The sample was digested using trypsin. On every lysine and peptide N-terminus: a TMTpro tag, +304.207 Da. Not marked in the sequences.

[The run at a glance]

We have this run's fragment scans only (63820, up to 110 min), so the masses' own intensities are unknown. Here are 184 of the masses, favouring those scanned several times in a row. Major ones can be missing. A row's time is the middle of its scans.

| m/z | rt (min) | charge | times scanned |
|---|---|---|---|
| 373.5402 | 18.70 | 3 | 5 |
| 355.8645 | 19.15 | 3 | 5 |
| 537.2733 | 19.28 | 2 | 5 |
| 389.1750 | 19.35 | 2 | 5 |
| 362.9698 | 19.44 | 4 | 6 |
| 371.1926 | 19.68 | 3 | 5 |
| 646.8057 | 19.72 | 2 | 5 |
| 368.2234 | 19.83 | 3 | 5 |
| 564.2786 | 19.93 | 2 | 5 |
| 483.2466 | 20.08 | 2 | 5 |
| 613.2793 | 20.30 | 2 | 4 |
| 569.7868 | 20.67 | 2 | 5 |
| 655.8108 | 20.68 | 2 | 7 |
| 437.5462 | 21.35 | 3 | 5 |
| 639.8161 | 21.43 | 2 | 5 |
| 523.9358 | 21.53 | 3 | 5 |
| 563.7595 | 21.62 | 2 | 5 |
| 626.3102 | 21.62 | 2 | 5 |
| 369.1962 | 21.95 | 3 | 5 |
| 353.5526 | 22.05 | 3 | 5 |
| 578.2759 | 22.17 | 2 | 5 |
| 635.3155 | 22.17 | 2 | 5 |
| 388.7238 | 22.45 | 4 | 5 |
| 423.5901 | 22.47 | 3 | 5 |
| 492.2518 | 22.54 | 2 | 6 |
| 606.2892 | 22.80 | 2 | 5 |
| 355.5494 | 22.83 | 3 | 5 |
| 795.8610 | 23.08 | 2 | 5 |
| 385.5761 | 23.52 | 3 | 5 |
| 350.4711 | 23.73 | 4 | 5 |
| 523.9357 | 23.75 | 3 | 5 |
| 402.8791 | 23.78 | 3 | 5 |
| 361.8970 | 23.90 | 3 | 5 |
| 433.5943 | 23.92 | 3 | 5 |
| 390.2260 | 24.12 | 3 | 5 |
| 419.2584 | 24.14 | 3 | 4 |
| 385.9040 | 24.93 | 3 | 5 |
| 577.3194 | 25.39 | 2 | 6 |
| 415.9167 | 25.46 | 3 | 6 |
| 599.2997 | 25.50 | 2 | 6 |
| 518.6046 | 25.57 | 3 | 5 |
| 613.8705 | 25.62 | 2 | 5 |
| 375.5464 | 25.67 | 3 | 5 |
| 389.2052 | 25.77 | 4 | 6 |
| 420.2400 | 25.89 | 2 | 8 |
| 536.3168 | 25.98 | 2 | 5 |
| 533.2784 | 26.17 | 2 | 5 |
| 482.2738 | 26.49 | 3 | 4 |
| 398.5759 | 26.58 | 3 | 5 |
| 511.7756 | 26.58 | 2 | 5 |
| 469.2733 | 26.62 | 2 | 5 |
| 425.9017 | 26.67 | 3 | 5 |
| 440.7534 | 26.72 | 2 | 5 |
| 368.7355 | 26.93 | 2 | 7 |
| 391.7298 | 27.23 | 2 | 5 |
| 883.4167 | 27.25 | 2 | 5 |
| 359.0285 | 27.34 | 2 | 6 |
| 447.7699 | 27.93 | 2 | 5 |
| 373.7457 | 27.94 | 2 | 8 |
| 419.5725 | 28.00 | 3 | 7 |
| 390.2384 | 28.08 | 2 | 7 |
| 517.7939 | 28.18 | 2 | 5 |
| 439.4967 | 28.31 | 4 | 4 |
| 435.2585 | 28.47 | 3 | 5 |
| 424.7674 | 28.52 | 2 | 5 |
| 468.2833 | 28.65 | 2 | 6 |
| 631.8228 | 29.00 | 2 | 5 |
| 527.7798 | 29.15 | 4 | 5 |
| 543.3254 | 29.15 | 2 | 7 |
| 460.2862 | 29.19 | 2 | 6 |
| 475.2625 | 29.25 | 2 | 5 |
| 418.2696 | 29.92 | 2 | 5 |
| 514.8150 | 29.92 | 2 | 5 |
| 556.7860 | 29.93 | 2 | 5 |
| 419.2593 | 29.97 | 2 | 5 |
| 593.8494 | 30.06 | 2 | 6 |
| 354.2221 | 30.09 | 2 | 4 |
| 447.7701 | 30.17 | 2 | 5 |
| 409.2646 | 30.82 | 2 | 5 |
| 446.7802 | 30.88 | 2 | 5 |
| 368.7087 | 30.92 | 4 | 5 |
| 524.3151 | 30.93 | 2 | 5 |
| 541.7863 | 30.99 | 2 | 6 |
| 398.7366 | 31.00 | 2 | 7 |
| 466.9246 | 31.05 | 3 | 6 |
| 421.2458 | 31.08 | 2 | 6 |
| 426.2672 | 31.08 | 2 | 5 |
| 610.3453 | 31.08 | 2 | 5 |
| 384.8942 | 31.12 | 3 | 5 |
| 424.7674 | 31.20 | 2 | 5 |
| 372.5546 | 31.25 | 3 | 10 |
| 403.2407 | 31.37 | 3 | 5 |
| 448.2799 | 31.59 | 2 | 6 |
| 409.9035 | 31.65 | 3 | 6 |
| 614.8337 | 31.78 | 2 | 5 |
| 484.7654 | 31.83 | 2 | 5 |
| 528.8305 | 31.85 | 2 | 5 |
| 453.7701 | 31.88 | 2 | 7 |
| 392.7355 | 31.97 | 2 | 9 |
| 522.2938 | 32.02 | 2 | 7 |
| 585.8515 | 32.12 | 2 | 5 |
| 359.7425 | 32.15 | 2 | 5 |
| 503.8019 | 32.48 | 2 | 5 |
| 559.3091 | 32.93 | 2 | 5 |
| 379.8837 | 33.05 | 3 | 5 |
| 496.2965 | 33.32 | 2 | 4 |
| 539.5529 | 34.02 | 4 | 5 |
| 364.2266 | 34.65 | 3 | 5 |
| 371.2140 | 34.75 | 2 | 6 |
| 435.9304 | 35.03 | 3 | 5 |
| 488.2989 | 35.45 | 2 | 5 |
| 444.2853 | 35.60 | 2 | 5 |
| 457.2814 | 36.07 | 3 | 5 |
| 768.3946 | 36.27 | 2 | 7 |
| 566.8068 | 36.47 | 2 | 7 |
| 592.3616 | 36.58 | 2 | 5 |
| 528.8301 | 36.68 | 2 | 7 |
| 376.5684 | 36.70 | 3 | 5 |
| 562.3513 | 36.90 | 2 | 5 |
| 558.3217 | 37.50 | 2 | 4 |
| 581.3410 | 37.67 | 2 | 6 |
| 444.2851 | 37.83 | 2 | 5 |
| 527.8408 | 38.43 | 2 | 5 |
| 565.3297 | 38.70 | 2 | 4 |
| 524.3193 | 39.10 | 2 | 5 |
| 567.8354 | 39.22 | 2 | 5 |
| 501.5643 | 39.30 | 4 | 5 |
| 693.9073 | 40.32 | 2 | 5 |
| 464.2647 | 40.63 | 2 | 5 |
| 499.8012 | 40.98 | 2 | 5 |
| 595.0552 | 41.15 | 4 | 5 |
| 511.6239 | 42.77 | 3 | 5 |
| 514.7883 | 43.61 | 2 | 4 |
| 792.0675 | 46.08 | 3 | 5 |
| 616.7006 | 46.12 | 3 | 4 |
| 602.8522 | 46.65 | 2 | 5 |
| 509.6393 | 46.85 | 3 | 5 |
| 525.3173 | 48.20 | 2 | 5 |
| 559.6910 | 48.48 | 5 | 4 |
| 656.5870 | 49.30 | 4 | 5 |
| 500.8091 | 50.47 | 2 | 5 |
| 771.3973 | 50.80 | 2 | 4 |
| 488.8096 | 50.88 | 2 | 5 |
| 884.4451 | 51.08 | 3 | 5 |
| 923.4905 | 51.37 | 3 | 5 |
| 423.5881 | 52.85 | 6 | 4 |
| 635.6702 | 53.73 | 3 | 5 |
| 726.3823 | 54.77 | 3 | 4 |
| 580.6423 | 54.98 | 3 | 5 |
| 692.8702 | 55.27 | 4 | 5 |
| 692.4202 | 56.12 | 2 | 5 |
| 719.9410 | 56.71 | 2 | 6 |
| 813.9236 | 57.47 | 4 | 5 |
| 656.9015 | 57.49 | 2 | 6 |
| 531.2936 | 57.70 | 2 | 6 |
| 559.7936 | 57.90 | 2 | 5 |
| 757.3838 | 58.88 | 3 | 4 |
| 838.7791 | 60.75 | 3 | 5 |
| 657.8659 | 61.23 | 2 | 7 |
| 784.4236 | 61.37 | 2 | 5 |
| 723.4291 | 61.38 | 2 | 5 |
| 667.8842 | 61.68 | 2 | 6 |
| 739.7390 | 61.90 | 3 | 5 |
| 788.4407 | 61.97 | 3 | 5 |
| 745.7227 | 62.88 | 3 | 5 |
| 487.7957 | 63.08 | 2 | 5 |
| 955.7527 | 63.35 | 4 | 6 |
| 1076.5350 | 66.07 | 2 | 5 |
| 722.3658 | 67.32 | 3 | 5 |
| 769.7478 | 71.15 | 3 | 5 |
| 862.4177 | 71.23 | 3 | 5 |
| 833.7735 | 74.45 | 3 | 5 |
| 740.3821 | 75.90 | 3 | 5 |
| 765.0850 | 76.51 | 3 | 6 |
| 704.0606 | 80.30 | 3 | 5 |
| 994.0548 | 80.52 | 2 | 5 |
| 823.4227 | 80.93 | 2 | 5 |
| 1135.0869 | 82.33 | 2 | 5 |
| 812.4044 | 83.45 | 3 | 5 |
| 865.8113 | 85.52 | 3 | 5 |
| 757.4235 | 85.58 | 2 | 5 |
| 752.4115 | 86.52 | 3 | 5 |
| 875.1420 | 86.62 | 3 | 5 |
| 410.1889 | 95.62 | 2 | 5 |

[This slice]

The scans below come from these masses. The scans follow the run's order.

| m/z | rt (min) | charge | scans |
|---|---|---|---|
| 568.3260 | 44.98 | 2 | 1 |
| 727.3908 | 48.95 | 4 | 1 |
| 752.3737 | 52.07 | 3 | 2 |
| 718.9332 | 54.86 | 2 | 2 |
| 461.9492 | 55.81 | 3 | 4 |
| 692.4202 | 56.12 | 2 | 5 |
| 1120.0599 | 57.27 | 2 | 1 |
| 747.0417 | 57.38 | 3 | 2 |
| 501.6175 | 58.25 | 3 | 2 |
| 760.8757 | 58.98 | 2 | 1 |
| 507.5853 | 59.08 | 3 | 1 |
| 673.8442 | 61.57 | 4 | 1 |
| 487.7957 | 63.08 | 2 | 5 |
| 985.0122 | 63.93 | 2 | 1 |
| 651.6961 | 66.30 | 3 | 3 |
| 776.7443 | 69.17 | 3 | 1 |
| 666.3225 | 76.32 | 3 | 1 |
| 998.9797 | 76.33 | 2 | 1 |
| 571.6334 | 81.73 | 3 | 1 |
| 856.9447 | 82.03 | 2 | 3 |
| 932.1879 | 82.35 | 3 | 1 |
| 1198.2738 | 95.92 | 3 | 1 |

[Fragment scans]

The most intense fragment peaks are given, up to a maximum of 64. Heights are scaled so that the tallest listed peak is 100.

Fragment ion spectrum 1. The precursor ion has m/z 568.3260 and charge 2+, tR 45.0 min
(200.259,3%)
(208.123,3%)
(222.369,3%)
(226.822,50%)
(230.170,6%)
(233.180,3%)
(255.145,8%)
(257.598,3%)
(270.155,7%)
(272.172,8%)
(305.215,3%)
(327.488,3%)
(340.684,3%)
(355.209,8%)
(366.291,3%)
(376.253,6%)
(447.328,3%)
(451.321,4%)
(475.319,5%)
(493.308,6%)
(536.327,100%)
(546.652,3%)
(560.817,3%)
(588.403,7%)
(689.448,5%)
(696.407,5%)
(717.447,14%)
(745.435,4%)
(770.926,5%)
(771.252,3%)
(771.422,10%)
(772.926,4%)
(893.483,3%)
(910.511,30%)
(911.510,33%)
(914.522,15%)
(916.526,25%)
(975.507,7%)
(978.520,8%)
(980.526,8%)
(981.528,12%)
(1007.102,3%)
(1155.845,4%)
Putative peptide: AVLEM[Oxidation]PR
Match confidence: fairly high, 90%
Fragment annotation: 255.145 = y2-NH3; 272.172 = y2; 305.215 = cleaved tag; 355.209 = y3-CH4SO; 376.253 = b1; 447.328 = a2; 475.319 = b2; 536.327 = parent-CH4SO++; 588.403 = b3; 689.448 = a4; 696.407 = y6-CH4SO; 717.447 = b4

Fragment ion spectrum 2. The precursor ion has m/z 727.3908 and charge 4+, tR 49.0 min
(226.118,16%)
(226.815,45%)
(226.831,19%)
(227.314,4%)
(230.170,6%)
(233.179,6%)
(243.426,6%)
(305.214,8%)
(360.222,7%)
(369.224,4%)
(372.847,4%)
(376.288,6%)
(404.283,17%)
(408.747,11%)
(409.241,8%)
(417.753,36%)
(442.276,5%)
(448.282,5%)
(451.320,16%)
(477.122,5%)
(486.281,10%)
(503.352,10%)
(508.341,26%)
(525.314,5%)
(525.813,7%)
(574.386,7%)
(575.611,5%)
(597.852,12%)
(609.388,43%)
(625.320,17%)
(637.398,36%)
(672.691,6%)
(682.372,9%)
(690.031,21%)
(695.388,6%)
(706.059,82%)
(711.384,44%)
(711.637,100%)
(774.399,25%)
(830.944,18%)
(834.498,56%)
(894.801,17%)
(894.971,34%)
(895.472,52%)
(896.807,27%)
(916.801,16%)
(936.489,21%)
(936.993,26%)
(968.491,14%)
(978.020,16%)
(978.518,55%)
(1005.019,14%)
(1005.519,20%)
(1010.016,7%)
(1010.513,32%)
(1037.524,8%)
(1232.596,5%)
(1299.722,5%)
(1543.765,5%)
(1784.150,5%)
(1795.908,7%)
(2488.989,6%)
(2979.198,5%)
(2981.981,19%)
Putative peptide: VVASDDRSDIQGLQM[Oxidation]HPQTGK
Match confidence: high, 99%
Fragment annotation: 305.214 = cleaved tag; 360.222 = y4-H2O++; 369.224 = y4++; 376.288 = a1; 404.283 = b1; 408.747 = y5-H2O++; 409.241 = y5-NH3++; 417.753 = y5++; 451.320 = y1; 486.281 = y6++; 503.352 = b2; 508.341 = y2; 574.386 = b3; 609.388 = y3; 625.320 = b9++; 672.691 = y15+++; 711.384 = parent-CH4SO++++; 711.637 = parent-CH4SO++++ M+1; 774.399 = b12++; 830.944 = b13++; 834.498 = y5; 894.971 = b14++; 895.472 = b14++ M+1; 968.491 = b15++; 1232.596 = b9-NH3

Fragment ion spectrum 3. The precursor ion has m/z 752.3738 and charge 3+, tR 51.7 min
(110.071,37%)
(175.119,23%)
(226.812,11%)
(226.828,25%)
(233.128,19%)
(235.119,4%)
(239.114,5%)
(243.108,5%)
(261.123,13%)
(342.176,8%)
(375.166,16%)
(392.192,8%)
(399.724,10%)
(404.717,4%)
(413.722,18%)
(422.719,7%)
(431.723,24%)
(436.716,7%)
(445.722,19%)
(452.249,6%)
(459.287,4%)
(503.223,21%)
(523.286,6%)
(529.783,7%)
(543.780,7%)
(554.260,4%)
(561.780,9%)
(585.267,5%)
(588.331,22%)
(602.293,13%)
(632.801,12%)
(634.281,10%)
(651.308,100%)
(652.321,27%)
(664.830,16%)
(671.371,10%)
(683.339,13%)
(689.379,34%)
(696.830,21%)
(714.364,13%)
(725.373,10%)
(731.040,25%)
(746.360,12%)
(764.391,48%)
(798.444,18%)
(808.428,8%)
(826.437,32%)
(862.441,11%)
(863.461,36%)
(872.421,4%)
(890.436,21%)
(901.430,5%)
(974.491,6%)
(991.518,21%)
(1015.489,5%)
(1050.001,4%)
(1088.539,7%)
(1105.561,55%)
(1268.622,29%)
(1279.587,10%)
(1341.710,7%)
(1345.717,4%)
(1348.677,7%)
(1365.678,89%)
Putative peptide: M[Oxidation]AETHPYNQVIPYTDR
Match confidence: high, 99%
Fragment annotation: 110.071 = imm H; 175.119 = y1; 233.128 = internal PY-CO; 235.119 = internal HP; 239.114 = internal TH; 243.108 = internal NQ; 261.123 = internal PY; 342.176 = internal NQV; 375.166 = internal PYN; 436.716 = b5-H2O++; 445.722 = b5++; 452.249 = b1; 459.287 = b2-CH4SO; 503.223 = internal PYNQ; 523.286 = b2; 554.260 = y4; 588.331 = b3-CH4SO; 602.293 = internal PYNQV; 632.801 = b8++; 634.281 = y5-NH3; 651.308 = y5; 683.339 = y11++; 689.379 = b4-CH4SO; 696.830 = b9++; 731.040 = parent-CH4SO+++; 746.360 = b10++; 764.391 = y6; 826.437 = b5-CH4SO; 862.441 = a5; 863.461 = y7; 872.421 = b5-H2O; 890.436 = b5; 974.491 = y8-NH3; 991.518 = y8; 1088.539 = y9-NH3; 1105.561 = y9; 1268.622 = y10; 1365.678 = y11

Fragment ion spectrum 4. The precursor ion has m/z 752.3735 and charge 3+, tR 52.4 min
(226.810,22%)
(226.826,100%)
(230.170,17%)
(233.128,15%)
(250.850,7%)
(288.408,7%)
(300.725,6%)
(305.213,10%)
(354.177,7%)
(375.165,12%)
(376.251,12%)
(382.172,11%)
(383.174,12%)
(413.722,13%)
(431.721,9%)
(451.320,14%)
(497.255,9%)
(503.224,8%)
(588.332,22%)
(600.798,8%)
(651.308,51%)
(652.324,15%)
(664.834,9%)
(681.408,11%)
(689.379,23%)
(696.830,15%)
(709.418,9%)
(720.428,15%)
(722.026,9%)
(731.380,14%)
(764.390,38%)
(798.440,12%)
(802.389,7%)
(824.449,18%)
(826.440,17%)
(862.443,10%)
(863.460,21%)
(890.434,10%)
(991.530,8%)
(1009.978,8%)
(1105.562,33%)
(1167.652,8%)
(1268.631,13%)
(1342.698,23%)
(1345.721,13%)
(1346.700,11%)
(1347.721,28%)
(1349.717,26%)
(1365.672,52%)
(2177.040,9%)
Same precursor as scan 3. Shared peaks include scan 3's b9++, y5, y6, y7, y8, y9, y10 and y11.
Putative peptide: M[Oxidation]AETHPYNQVIPYTDR
Match confidence: high, 99%
Fragment annotation: 305.213 = cleaved tag; 375.165 = internal PYN; 503.224 = internal PYNQ; 588.332 = b3-CH4SO; 651.308 = y5; 652.324 = b3; 689.379 = b4-CH4SO; 696.830 = b9++; 764.390 = y6; 802.389 = y13++; 826.440 = b5-CH4SO; 862.443 = a5; 863.460 = y7; 890.434 = b5; 991.530 = y8; 1105.562 = y9; 1268.631 = y10; 1365.672 = y11

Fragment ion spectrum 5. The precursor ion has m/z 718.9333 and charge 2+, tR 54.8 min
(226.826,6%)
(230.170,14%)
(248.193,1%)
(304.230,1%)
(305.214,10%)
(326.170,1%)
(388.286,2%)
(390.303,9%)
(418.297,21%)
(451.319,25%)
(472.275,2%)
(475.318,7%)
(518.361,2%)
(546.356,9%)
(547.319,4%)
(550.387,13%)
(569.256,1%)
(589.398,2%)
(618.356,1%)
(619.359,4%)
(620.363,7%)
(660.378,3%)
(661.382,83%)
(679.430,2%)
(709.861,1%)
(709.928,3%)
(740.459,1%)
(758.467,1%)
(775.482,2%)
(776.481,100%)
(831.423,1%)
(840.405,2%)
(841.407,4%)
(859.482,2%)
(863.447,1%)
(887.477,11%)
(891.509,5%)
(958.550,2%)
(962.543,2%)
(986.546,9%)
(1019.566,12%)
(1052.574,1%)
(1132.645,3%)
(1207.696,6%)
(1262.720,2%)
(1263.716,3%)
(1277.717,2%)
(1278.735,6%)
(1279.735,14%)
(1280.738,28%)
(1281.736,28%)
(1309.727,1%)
Putative peptide: LGADPEVK
Match confidence: high, 99%
Fragment annotation: 305.214 = cleaved tag; 326.170 = internal PEV; 390.303 = a1; 418.297 = b1; 451.319 = y1; 475.318 = b2; 518.361 = a3; 546.356 = b3; 550.387 = y2; 661.382 = b4; 679.430 = y3; 709.928 = parent-H2O++; 758.467 = y4-H2O; 776.481 = y4; 859.482 = a6; 887.477 = b6; 891.509 = y5; 958.550 = a7; 962.543 = y6; 986.546 = b7; 1019.566 = y7

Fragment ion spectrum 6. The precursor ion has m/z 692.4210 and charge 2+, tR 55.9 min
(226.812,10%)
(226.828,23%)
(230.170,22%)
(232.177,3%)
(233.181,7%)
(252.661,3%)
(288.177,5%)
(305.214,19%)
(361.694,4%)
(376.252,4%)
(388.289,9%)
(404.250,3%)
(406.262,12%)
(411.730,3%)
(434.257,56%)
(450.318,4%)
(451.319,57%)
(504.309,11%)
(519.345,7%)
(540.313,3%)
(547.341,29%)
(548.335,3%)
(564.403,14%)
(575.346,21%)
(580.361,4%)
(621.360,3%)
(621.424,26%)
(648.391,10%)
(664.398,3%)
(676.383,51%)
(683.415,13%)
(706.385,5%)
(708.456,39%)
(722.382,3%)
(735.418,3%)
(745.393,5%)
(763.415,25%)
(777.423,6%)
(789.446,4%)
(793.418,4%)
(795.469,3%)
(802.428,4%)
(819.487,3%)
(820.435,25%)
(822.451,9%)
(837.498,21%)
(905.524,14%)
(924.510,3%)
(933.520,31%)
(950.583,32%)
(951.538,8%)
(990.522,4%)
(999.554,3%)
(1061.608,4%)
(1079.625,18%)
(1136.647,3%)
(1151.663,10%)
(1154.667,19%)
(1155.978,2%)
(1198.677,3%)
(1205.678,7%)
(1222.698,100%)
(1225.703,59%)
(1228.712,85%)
Putative peptide: ELESGLK
Match confidence: high, 99%
Fragment annotation: 305.214 = cleaved tag; 406.262 = a1; 434.257 = b1; 451.319 = y1; 519.345 = a2; 547.341 = b2; 564.403 = y2; 621.424 = y3; 648.391 = a3; 676.383 = b3; 683.415 = parent-H2O++; 708.456 = y4; 735.418 = a4; 763.415 = b4; 802.428 = b5-H2O; 819.487 = y5-H2O; 820.435 = b5; 837.498 = y5; 905.524 = a6; 933.520 = b6; 950.583 = y6

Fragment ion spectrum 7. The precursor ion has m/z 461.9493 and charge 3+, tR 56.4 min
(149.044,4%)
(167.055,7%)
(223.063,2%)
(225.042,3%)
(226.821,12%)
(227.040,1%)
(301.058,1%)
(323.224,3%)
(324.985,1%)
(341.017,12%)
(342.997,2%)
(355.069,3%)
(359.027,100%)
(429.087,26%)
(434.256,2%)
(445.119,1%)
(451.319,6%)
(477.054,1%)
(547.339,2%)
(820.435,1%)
Same neutral mass as scan 6, in a different charge state. Shared peaks include that scan's b1, b2, b5 and y1.
Putative peptide: ELESGLK
Match confidence: medium, 75%
Close rivals: EISDALK (very low, 10%)
Fragment annotation, assuming the first: 434.256 = b1; 451.319 = y1; 547.339 = b2; 820.435 = b5

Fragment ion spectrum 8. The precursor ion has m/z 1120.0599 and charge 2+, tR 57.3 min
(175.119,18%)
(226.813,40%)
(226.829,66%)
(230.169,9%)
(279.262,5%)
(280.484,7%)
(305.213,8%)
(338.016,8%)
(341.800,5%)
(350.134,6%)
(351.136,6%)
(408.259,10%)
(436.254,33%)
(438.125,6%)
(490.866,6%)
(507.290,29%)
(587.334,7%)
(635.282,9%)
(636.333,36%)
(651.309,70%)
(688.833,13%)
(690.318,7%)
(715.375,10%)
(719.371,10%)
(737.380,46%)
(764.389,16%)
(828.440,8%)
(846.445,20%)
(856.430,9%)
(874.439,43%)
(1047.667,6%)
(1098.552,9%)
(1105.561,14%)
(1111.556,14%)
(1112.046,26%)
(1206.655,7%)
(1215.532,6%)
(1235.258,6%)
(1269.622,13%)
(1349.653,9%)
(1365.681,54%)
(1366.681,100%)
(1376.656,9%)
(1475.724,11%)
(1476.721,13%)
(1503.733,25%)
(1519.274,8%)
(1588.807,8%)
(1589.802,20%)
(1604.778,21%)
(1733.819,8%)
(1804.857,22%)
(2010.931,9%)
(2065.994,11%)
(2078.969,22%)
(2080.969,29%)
Relative to scan 4, the neutral mass is about 15.99 Da lighter. Recurring here: scan 4's y5, y6, y9 and y11. Shifted by that mass, divided by the ion's charge: scan 4's b3 to 636.333, b5 to 874.439, b9++ to 688.833.
Putative peptide: MAETHPYNQVIPYTDR
Match confidence: high, 99%
Fragment annotation: 175.119 = y1; 305.213 = cleaved tag; 408.259 = a1; 436.254 = b1; 507.290 = b2; 636.333 = b3; 651.309 = y5; 688.833 = b9++; 715.375 = internal PYNQVI; 719.371 = b4-H2O; 737.380 = b4; 764.389 = y6; 846.445 = a5; 856.430 = b5-H2O; 874.439 = b5; 1105.561 = y9; 1365.681 = y11; 1376.656 = b9; 1475.724 = b10; 1476.721 = b10 M+1; 1588.807 = b11

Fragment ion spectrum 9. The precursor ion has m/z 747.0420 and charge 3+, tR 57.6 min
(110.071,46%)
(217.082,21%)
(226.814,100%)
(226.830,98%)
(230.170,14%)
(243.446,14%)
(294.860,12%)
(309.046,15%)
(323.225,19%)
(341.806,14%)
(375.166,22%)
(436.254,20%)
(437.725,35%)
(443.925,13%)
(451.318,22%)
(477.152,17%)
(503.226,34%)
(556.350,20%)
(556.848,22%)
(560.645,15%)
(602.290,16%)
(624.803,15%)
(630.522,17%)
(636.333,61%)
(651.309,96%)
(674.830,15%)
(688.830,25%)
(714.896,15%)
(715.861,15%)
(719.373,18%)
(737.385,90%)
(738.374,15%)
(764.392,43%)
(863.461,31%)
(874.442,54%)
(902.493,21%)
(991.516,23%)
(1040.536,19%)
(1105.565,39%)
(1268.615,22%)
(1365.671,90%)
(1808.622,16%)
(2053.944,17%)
Same neutral mass as scan 8, at another charge and at about the same time. The peaks in common include scan 8's b3, b4, b5, b9++, y5, y6, y9 and y11.
Putative peptide: MAETHPYNQVIPYTDR
Match confidence: high, 99%
Fragment annotation: 110.071 = imm H; 217.082 = internal TD; 375.166 = internal PYN; 436.254 = b1; 437.725 = b5++; 503.226 = internal PYNQ; 602.290 = internal PYNQV; 624.803 = b8++; 636.333 = b3; 651.309 = y5; 674.830 = y11-NH3++; 688.830 = b9++; 719.373 = b4-H2O; 737.385 = b4; 738.374 = b10++; 764.392 = y6; 863.461 = y7; 874.442 = b5; 991.516 = y8; 1105.565 = y9; 1268.615 = y10; 1365.671 = y11

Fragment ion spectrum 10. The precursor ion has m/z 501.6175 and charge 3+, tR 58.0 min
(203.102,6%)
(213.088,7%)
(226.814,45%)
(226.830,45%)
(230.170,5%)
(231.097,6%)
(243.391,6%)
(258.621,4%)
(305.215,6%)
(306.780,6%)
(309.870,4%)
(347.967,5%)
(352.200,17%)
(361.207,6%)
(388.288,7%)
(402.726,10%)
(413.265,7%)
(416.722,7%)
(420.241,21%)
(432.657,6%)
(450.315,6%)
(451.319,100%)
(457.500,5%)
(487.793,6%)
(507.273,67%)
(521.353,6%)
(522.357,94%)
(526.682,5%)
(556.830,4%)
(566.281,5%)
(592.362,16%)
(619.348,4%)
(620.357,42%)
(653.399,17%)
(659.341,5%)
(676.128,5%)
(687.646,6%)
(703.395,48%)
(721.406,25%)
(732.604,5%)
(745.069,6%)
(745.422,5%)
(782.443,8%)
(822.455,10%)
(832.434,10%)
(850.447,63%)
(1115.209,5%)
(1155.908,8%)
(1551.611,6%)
Putative peptide: DSLTEMAK
Match confidence: high, 99%
Fragment annotation: 203.102 = internal TE-CO; 213.088 = internal TE-H2O; 231.097 = internal TE; 305.215 = cleaved tag; 420.241 = b1; 451.319 = y1; 507.273 = b2; 522.357 = y2; 592.362 = a3; 620.357 = b3; 653.399 = y3; 703.395 = b4-H2O; 721.406 = b4; 782.443 = y4; 822.455 = a5; 832.434 = b5-H2O; 850.447 = b5

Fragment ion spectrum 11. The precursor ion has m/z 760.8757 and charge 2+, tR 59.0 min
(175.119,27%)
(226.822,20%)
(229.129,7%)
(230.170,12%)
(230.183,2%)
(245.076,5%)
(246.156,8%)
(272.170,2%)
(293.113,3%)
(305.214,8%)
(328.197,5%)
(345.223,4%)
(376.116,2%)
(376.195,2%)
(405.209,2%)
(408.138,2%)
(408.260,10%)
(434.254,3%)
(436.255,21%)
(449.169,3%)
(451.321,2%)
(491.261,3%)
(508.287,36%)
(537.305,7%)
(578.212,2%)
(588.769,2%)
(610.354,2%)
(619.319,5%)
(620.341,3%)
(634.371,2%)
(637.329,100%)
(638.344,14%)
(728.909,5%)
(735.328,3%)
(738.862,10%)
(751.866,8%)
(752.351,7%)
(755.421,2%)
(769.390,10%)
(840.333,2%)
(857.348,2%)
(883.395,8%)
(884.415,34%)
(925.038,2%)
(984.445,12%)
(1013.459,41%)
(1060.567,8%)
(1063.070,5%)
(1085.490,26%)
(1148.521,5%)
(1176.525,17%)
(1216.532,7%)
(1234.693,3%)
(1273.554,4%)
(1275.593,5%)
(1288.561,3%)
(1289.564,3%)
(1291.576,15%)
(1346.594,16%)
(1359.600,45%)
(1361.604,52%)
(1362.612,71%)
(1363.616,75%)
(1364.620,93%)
Putative peptide: MTTMDEYVAR
Match confidence: high, 99%
Fragment annotation: 175.119 = y1; 229.129 = y2-NH3; 245.076 = internal DE; 246.156 = y2; 293.113 = internal EY; 305.214 = cleaved tag; 328.197 = y3-NH3; 345.223 = y3; 376.116 = internal MDE; 408.138 = internal DEY; 408.260 = a1; 436.255 = b1; 449.169 = internal TTMD; 491.261 = y4-NH3; 508.287 = y4; 537.305 = b2; 610.354 = a3; 619.319 = y5-H2O; 620.341 = b3-H2O; 637.329 = y5; 638.344 = b3; 735.328 = y6-NH3; 751.866 = parent-H2O++; 752.351 = y6; 769.390 = b4; 883.395 = y7; 884.415 = b5; 984.445 = y8; 1013.459 = b6; 1085.490 = y9; 1148.521 = a7; 1176.525 = b7; 1275.593 = b8

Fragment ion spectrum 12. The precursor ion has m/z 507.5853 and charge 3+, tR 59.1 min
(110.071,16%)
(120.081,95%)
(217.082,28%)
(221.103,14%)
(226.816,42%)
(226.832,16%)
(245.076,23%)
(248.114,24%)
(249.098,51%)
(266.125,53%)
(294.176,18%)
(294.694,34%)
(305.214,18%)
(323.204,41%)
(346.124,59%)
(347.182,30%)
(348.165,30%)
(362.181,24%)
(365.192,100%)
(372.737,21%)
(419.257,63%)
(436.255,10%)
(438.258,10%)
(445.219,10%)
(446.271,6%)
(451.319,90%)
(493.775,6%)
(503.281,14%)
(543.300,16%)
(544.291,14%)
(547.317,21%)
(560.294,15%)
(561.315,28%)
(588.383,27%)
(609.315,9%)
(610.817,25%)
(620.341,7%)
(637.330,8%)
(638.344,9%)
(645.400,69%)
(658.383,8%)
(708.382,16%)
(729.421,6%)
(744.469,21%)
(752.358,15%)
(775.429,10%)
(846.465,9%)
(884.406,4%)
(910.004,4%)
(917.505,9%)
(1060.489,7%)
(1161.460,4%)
The same neutral mass as scan 11, at another charge and at about the same time. Shared peaks include that scan's b1, b3, y5 and y6.
Putative peptide: MTTMDEYVAR
Match confidence: fairly high, 90%
Fragment annotation: 305.214 = cleaved tag; 436.255 = b1; 620.341 = b3-H2O; 637.330 = y5; 638.344 = b3; 752.358 = y6

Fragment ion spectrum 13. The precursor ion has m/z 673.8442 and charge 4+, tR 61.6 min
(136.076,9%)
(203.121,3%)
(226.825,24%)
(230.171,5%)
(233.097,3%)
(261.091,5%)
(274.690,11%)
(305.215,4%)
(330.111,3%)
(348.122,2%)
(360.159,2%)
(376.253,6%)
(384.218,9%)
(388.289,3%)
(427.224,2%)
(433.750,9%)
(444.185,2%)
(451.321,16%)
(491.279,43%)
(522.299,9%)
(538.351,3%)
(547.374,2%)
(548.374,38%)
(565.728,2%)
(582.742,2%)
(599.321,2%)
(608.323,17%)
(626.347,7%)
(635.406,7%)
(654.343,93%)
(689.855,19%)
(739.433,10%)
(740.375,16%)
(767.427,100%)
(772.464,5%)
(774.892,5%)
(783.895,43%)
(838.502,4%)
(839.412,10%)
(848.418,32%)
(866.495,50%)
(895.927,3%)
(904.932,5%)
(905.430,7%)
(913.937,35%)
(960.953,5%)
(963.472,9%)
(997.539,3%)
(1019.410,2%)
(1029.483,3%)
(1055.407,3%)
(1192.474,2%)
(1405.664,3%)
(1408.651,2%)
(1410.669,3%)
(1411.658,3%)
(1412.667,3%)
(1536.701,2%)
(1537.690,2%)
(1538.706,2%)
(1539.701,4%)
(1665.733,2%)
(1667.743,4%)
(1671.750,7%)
Putative peptide: ADYLVMESTYGDRDHSPK
Match confidence: high, 99%
Fragment annotation: 136.076 = imm Y; 233.097 = internal ME-CO; 261.091 = internal ME; 274.690 = y2++; 305.215 = cleaved tag; 330.111 = internal MES-H2O; 348.122 = internal MES; 360.159 = internal VME; 376.253 = b1; 444.185 = internal GDRD; 451.321 = y1; 491.279 = b2; 522.299 = y6++; 548.374 = y2; 599.321 = y8-H2O++; 608.323 = y8++; 626.347 = a3; 635.406 = y3; 654.343 = b3; 689.855 = y9++; 739.433 = a4; 740.375 = y10++; 767.427 = b4; 772.464 = y4; 774.892 = y11-H2O++; 783.895 = y11++; 838.502 = a5; 839.412 = y12-H2O++; 848.418 = y12++; 866.495 = b5; 904.932 = y13-H2O++; 905.430 = y13-NH3++; 913.937 = y13++; 960.953 = b14++; 963.472 = y14++; 997.539 = b6; 1029.483 = b15++

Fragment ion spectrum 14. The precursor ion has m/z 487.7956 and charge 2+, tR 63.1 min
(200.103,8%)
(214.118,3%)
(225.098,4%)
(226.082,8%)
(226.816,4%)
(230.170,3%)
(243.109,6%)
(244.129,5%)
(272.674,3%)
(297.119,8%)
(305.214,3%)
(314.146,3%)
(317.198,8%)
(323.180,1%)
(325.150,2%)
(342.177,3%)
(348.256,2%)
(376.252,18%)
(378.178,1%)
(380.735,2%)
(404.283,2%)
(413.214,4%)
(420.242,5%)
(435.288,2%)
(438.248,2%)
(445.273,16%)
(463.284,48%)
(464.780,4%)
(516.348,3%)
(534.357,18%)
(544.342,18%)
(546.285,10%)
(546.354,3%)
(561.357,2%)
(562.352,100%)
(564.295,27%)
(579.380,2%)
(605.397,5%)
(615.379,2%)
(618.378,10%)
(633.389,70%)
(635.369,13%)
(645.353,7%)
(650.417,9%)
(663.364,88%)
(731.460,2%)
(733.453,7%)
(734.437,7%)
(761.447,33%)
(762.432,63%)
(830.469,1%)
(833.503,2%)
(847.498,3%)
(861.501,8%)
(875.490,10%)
Putative peptide: no peptide assigned

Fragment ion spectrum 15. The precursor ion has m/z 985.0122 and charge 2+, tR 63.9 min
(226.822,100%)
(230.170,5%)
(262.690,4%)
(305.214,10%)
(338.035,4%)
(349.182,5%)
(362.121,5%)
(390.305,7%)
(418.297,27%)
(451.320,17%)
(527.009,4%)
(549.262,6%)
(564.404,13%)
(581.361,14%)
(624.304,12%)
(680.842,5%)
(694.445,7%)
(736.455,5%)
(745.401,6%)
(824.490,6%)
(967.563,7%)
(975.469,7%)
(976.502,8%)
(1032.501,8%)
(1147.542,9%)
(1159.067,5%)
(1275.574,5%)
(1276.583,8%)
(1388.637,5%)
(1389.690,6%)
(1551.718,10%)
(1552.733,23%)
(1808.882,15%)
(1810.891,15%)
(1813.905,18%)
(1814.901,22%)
Putative peptide: IYIENGPSIEAESSR
Match confidence: high, 99%
Fragment annotation: 305.214 = cleaved tag; 349.182 = y3; 390.305 = a1; 418.297 = b1; 549.262 = y5; 581.361 = b2; 694.445 = b3; 975.469 = y9; 976.502 = parent-NH3++; 1032.501 = y10; 1275.574 = y12; 1551.718 = y14

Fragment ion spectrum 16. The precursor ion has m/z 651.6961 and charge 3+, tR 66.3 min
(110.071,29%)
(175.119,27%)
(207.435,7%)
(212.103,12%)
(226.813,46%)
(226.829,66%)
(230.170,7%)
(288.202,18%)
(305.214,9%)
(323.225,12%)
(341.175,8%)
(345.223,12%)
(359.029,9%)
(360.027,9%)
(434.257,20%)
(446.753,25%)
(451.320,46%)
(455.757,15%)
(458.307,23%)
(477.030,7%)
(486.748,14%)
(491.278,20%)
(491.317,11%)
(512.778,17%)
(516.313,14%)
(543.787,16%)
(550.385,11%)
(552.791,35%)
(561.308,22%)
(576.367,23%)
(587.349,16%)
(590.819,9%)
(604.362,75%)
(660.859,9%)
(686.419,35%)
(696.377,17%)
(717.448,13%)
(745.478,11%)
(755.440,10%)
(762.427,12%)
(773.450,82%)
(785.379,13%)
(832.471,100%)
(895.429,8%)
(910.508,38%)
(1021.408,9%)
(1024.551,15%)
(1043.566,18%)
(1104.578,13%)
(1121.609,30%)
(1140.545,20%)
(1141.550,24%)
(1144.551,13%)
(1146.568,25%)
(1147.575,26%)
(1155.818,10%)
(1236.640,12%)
Putative peptide: EGLIDPNHSVQ[Deamidated]IGIR
Match confidence: high, 99%
Fragment annotation: 110.071 = imm H; 175.119 = y1; 212.103 = internal PN; 288.202 = y2; 305.214 = cleaved tag; 345.223 = y3; 434.257 = b1; 446.753 = y8-H2O++; 455.757 = y8++; 458.307 = y4; 491.278 = b2; 512.778 = y9++; 552.791 = y10-NH3++; 561.308 = y10++; 576.367 = a3; 587.349 = y5; 590.819 = b8++; 604.362 = b3; 686.419 = y6; 717.448 = b4; 755.440 = y7-H2O; 773.450 = y7; 832.471 = b5; 910.508 = y8; 1024.551 = y9; 1043.566 = b7; 1104.578 = y10-NH3; 1121.609 = y10; 1236.640 = y11

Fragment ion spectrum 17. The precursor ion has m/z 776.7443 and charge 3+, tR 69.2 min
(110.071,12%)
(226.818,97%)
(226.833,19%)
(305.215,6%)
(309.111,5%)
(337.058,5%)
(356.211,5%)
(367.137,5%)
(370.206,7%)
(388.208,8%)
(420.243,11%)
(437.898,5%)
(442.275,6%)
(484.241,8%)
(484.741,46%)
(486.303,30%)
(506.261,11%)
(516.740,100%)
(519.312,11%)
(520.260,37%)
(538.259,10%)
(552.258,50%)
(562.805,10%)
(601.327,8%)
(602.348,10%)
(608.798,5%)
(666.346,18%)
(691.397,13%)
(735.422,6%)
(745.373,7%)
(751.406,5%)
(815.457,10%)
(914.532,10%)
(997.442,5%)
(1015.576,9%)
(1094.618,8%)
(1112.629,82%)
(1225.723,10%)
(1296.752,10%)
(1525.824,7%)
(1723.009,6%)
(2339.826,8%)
Putative peptide: DVM[Oxidation]HGGDALPTVTLDTPIR
Match confidence: high, 99%
Fragment annotation: 110.071 = imm H; 305.215 = cleaved tag; 367.137 = internal HGGD; 420.243 = b1; 486.303 = y4; 516.740 = b7++; 519.312 = b2; 552.258 = b8++; 601.327 = y5; 602.348 = b3-CH4SO; 608.798 = b9++; 666.346 = b3; 815.457 = y7; 914.532 = y8; 1015.576 = y9; 1094.618 = y10-H2O; 1112.629 = y10; 1225.723 = y11; 1296.752 = y12; 1525.824 = y15

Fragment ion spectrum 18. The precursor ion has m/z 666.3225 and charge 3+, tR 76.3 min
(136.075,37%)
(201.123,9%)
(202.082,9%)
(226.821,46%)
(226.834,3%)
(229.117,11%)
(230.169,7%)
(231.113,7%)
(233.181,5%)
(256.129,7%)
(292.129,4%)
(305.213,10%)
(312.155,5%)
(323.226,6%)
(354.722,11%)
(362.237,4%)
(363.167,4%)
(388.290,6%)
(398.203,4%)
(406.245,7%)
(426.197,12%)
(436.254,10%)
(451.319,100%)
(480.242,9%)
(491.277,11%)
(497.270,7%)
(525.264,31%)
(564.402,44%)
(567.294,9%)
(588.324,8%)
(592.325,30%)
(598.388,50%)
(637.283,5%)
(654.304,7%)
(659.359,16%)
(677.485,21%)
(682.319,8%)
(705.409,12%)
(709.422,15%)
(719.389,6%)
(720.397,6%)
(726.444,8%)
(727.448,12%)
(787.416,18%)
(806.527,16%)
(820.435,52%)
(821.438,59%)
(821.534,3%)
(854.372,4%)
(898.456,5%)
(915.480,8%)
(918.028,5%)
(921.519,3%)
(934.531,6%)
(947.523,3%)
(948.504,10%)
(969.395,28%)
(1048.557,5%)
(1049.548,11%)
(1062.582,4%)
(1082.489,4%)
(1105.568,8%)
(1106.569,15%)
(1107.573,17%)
Putative peptide: MMDDGDLQQANWLR
Match confidence: fairly high, 90%
Fragment annotation: 305.213 = cleaved tag; 436.254 = b1; 567.294 = b2; 588.324 = y4; 659.359 = y5; 682.319 = b3; 787.416 = y6; 854.372 = b5; 898.456 = y7-NH3; 915.480 = y7; 969.395 = b6; 1082.489 = b7

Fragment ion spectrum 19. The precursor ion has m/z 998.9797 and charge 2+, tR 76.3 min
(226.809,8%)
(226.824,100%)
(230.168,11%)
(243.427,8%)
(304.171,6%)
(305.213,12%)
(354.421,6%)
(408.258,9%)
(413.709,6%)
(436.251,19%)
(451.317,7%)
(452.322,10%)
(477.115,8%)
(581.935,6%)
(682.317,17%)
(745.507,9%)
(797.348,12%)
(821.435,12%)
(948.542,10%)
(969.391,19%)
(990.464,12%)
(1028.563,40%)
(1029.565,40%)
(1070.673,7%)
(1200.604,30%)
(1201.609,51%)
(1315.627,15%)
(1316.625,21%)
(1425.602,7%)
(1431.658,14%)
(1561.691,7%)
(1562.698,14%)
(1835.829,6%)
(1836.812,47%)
The same neutral mass as scan 18, in a different charge state and at about the same time. The peaks in common include that scan's b1, b3 and b6.
Putative peptide: MMDDGDLQQANWLR
Match confidence: fairly high, 90%
Fragment annotation: 305.213 = cleaved tag; 408.258 = a1; 436.251 = b1; 682.317 = b3; 797.348 = b4; 969.391 = b6; 990.464 = parent-NH3++; 1028.563 = y8; 1029.565 = y8 M+1; 1200.604 = y10; 1315.627 = y11; 1316.625 = y11 M+1; 1561.691 = y13

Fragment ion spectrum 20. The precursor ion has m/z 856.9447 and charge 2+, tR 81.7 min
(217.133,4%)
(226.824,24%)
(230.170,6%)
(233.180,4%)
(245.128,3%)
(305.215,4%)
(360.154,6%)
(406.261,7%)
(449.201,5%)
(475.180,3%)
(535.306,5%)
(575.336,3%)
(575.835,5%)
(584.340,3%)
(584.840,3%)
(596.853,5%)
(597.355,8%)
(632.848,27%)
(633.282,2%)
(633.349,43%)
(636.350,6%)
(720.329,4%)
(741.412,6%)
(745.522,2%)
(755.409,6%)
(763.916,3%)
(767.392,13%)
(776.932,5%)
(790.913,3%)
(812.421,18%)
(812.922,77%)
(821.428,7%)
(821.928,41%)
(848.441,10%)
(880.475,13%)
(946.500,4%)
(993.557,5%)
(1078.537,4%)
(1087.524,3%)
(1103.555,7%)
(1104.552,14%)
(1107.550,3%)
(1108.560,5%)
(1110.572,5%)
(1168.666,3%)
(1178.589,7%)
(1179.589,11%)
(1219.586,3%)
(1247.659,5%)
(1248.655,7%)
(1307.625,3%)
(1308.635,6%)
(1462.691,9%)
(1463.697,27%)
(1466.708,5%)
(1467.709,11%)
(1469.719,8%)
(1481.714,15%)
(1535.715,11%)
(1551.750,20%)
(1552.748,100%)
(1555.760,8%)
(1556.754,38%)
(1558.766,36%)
Putative peptide: TETMILRDPFDA
Match confidence: high, 99%
Fragment annotation: 305.215 = cleaved tag; 406.261 = b1; 449.201 = y4; 535.306 = b2; 575.336 = b7++; 632.848 = b8++; 636.350 = b3; 720.329 = y6; 767.392 = b4; 812.421 = b11++; 848.441 = parent-NH3++; 880.475 = b5; 946.500 = y8; 993.557 = b6; 1178.589 = y10; 1247.659 = b8-NH3; 1248.655 = b8-NH3 M+1; 1307.625 = y11

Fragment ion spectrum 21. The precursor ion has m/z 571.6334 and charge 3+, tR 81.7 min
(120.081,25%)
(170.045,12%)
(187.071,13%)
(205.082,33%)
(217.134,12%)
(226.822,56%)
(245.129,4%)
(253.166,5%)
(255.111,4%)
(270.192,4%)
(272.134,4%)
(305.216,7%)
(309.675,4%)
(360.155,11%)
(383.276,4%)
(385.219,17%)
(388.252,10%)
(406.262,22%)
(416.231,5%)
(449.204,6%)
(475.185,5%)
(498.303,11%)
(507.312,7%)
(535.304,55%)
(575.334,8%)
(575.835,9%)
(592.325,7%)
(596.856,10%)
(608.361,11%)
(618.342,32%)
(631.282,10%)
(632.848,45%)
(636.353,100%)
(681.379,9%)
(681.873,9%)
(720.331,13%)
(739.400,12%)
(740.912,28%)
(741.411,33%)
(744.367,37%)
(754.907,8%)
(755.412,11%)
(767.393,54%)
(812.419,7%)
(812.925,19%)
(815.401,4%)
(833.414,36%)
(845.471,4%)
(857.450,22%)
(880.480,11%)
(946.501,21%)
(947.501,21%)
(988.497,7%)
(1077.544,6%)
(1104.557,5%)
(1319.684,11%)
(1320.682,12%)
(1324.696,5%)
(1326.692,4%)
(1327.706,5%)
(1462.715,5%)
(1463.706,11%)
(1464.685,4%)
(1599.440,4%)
Same neutral mass as scan 20, in a different charge state and at about the same time. The peaks in common include scan 20's b4, b5, b7++, b8++, b11++, y4, y6 and y8.
Putative peptide: TETMILRDPFDA
Match confidence: high, 99%
Fragment annotation: 120.081 = imm F; 187.071 = y2-H2O; 205.082 = y2; 217.134 = internal PF-CO; 245.129 = internal PF; 270.192 = internal LR; 272.134 = internal RD; 305.216 = cleaved tag; 360.155 = internal DPF; 383.276 = internal ILR; 385.219 = internal LRD; 406.262 = b1; 449.204 = y4; 475.185 = internal DPFD; 498.303 = internal ILRD; 507.312 = a2; 535.304 = b2; 575.334 = b7++; 575.835 = b7++ M+1; 608.361 = a3; 618.342 = b3-H2O; 632.848 = b8++; 636.353 = b3; 681.379 = b9++; 720.331 = y6; 739.400 = a4; 754.907 = b10++; 755.412 = b10++ M+1; 767.393 = b4; 812.419 = b11++; 815.401 = y7-H2O; 833.414 = y7; 880.480 = b5; 946.501 = y8; 947.501 = y8 M+1; 1077.544 = y9

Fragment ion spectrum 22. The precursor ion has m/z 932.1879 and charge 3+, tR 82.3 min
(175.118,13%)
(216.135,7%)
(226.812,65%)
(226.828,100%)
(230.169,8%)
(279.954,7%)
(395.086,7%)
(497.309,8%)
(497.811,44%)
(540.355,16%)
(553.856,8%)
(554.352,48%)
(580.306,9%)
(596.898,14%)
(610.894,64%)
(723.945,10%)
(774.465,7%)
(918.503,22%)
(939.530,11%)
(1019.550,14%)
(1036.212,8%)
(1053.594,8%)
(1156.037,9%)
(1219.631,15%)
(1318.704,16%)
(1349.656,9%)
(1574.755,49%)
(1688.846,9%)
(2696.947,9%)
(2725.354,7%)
Putative peptide: KQEILPEEAETPLQYLER
Match confidence: high, 99%
Fragment annotation: 175.118 = y1; 497.811 = b3++; 554.352 = b4++; 580.306 = y4; 610.894 = b5++; 723.945 = b7++; 918.503 = y7; 1019.550 = y8; 1219.631 = y10; 1574.755 = y13

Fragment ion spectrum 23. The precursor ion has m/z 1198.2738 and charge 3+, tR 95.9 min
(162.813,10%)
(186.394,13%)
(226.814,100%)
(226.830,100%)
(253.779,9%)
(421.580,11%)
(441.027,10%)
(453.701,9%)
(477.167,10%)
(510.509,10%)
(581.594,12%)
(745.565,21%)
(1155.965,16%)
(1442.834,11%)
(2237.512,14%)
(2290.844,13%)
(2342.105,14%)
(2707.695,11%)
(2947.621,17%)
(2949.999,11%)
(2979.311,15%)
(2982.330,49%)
Putative peptide: none found

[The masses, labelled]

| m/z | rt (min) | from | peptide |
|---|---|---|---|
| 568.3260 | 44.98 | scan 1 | AVLEM[Oxidation]PR |
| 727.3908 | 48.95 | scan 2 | VVASDDRSDIQGLQM[Oxidation]HPQTGK |
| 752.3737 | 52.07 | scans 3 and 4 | M[Oxidation]AETHPYNQVIPYTDR |
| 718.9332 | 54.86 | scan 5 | LGADPEVK |
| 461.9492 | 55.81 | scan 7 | ELESGLK (uncertain) |
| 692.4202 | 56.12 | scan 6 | ELESGLK |
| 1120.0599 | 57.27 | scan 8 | MAETHPYNQVIPYTDR |
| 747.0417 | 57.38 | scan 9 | MAETHPYNQVIPYTDR |
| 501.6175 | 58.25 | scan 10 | DSLTEMAK |
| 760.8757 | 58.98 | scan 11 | MTTMDEYVAR |
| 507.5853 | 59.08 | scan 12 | MTTMDEYVAR |
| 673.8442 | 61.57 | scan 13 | ADYLVMESTYGDRDHSPK |
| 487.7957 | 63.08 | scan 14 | no label |
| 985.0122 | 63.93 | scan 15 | IYIENGPSIEAESSR |
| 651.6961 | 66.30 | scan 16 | EGLIDPNHSVQ[Deamidated]IGIR |
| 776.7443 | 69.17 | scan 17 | DVM[Oxidation]HGGDALPTVTLDTPIR |
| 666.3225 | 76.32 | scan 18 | MMDDGDLQQANWLR |
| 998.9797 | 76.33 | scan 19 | MMDDGDLQQANWLR |
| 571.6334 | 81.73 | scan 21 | TETMILRDPFDA |
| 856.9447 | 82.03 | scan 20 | TETMILRDPFDA |
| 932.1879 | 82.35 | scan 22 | KQEILPEEAETPLQYLER |
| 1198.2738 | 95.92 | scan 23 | no label |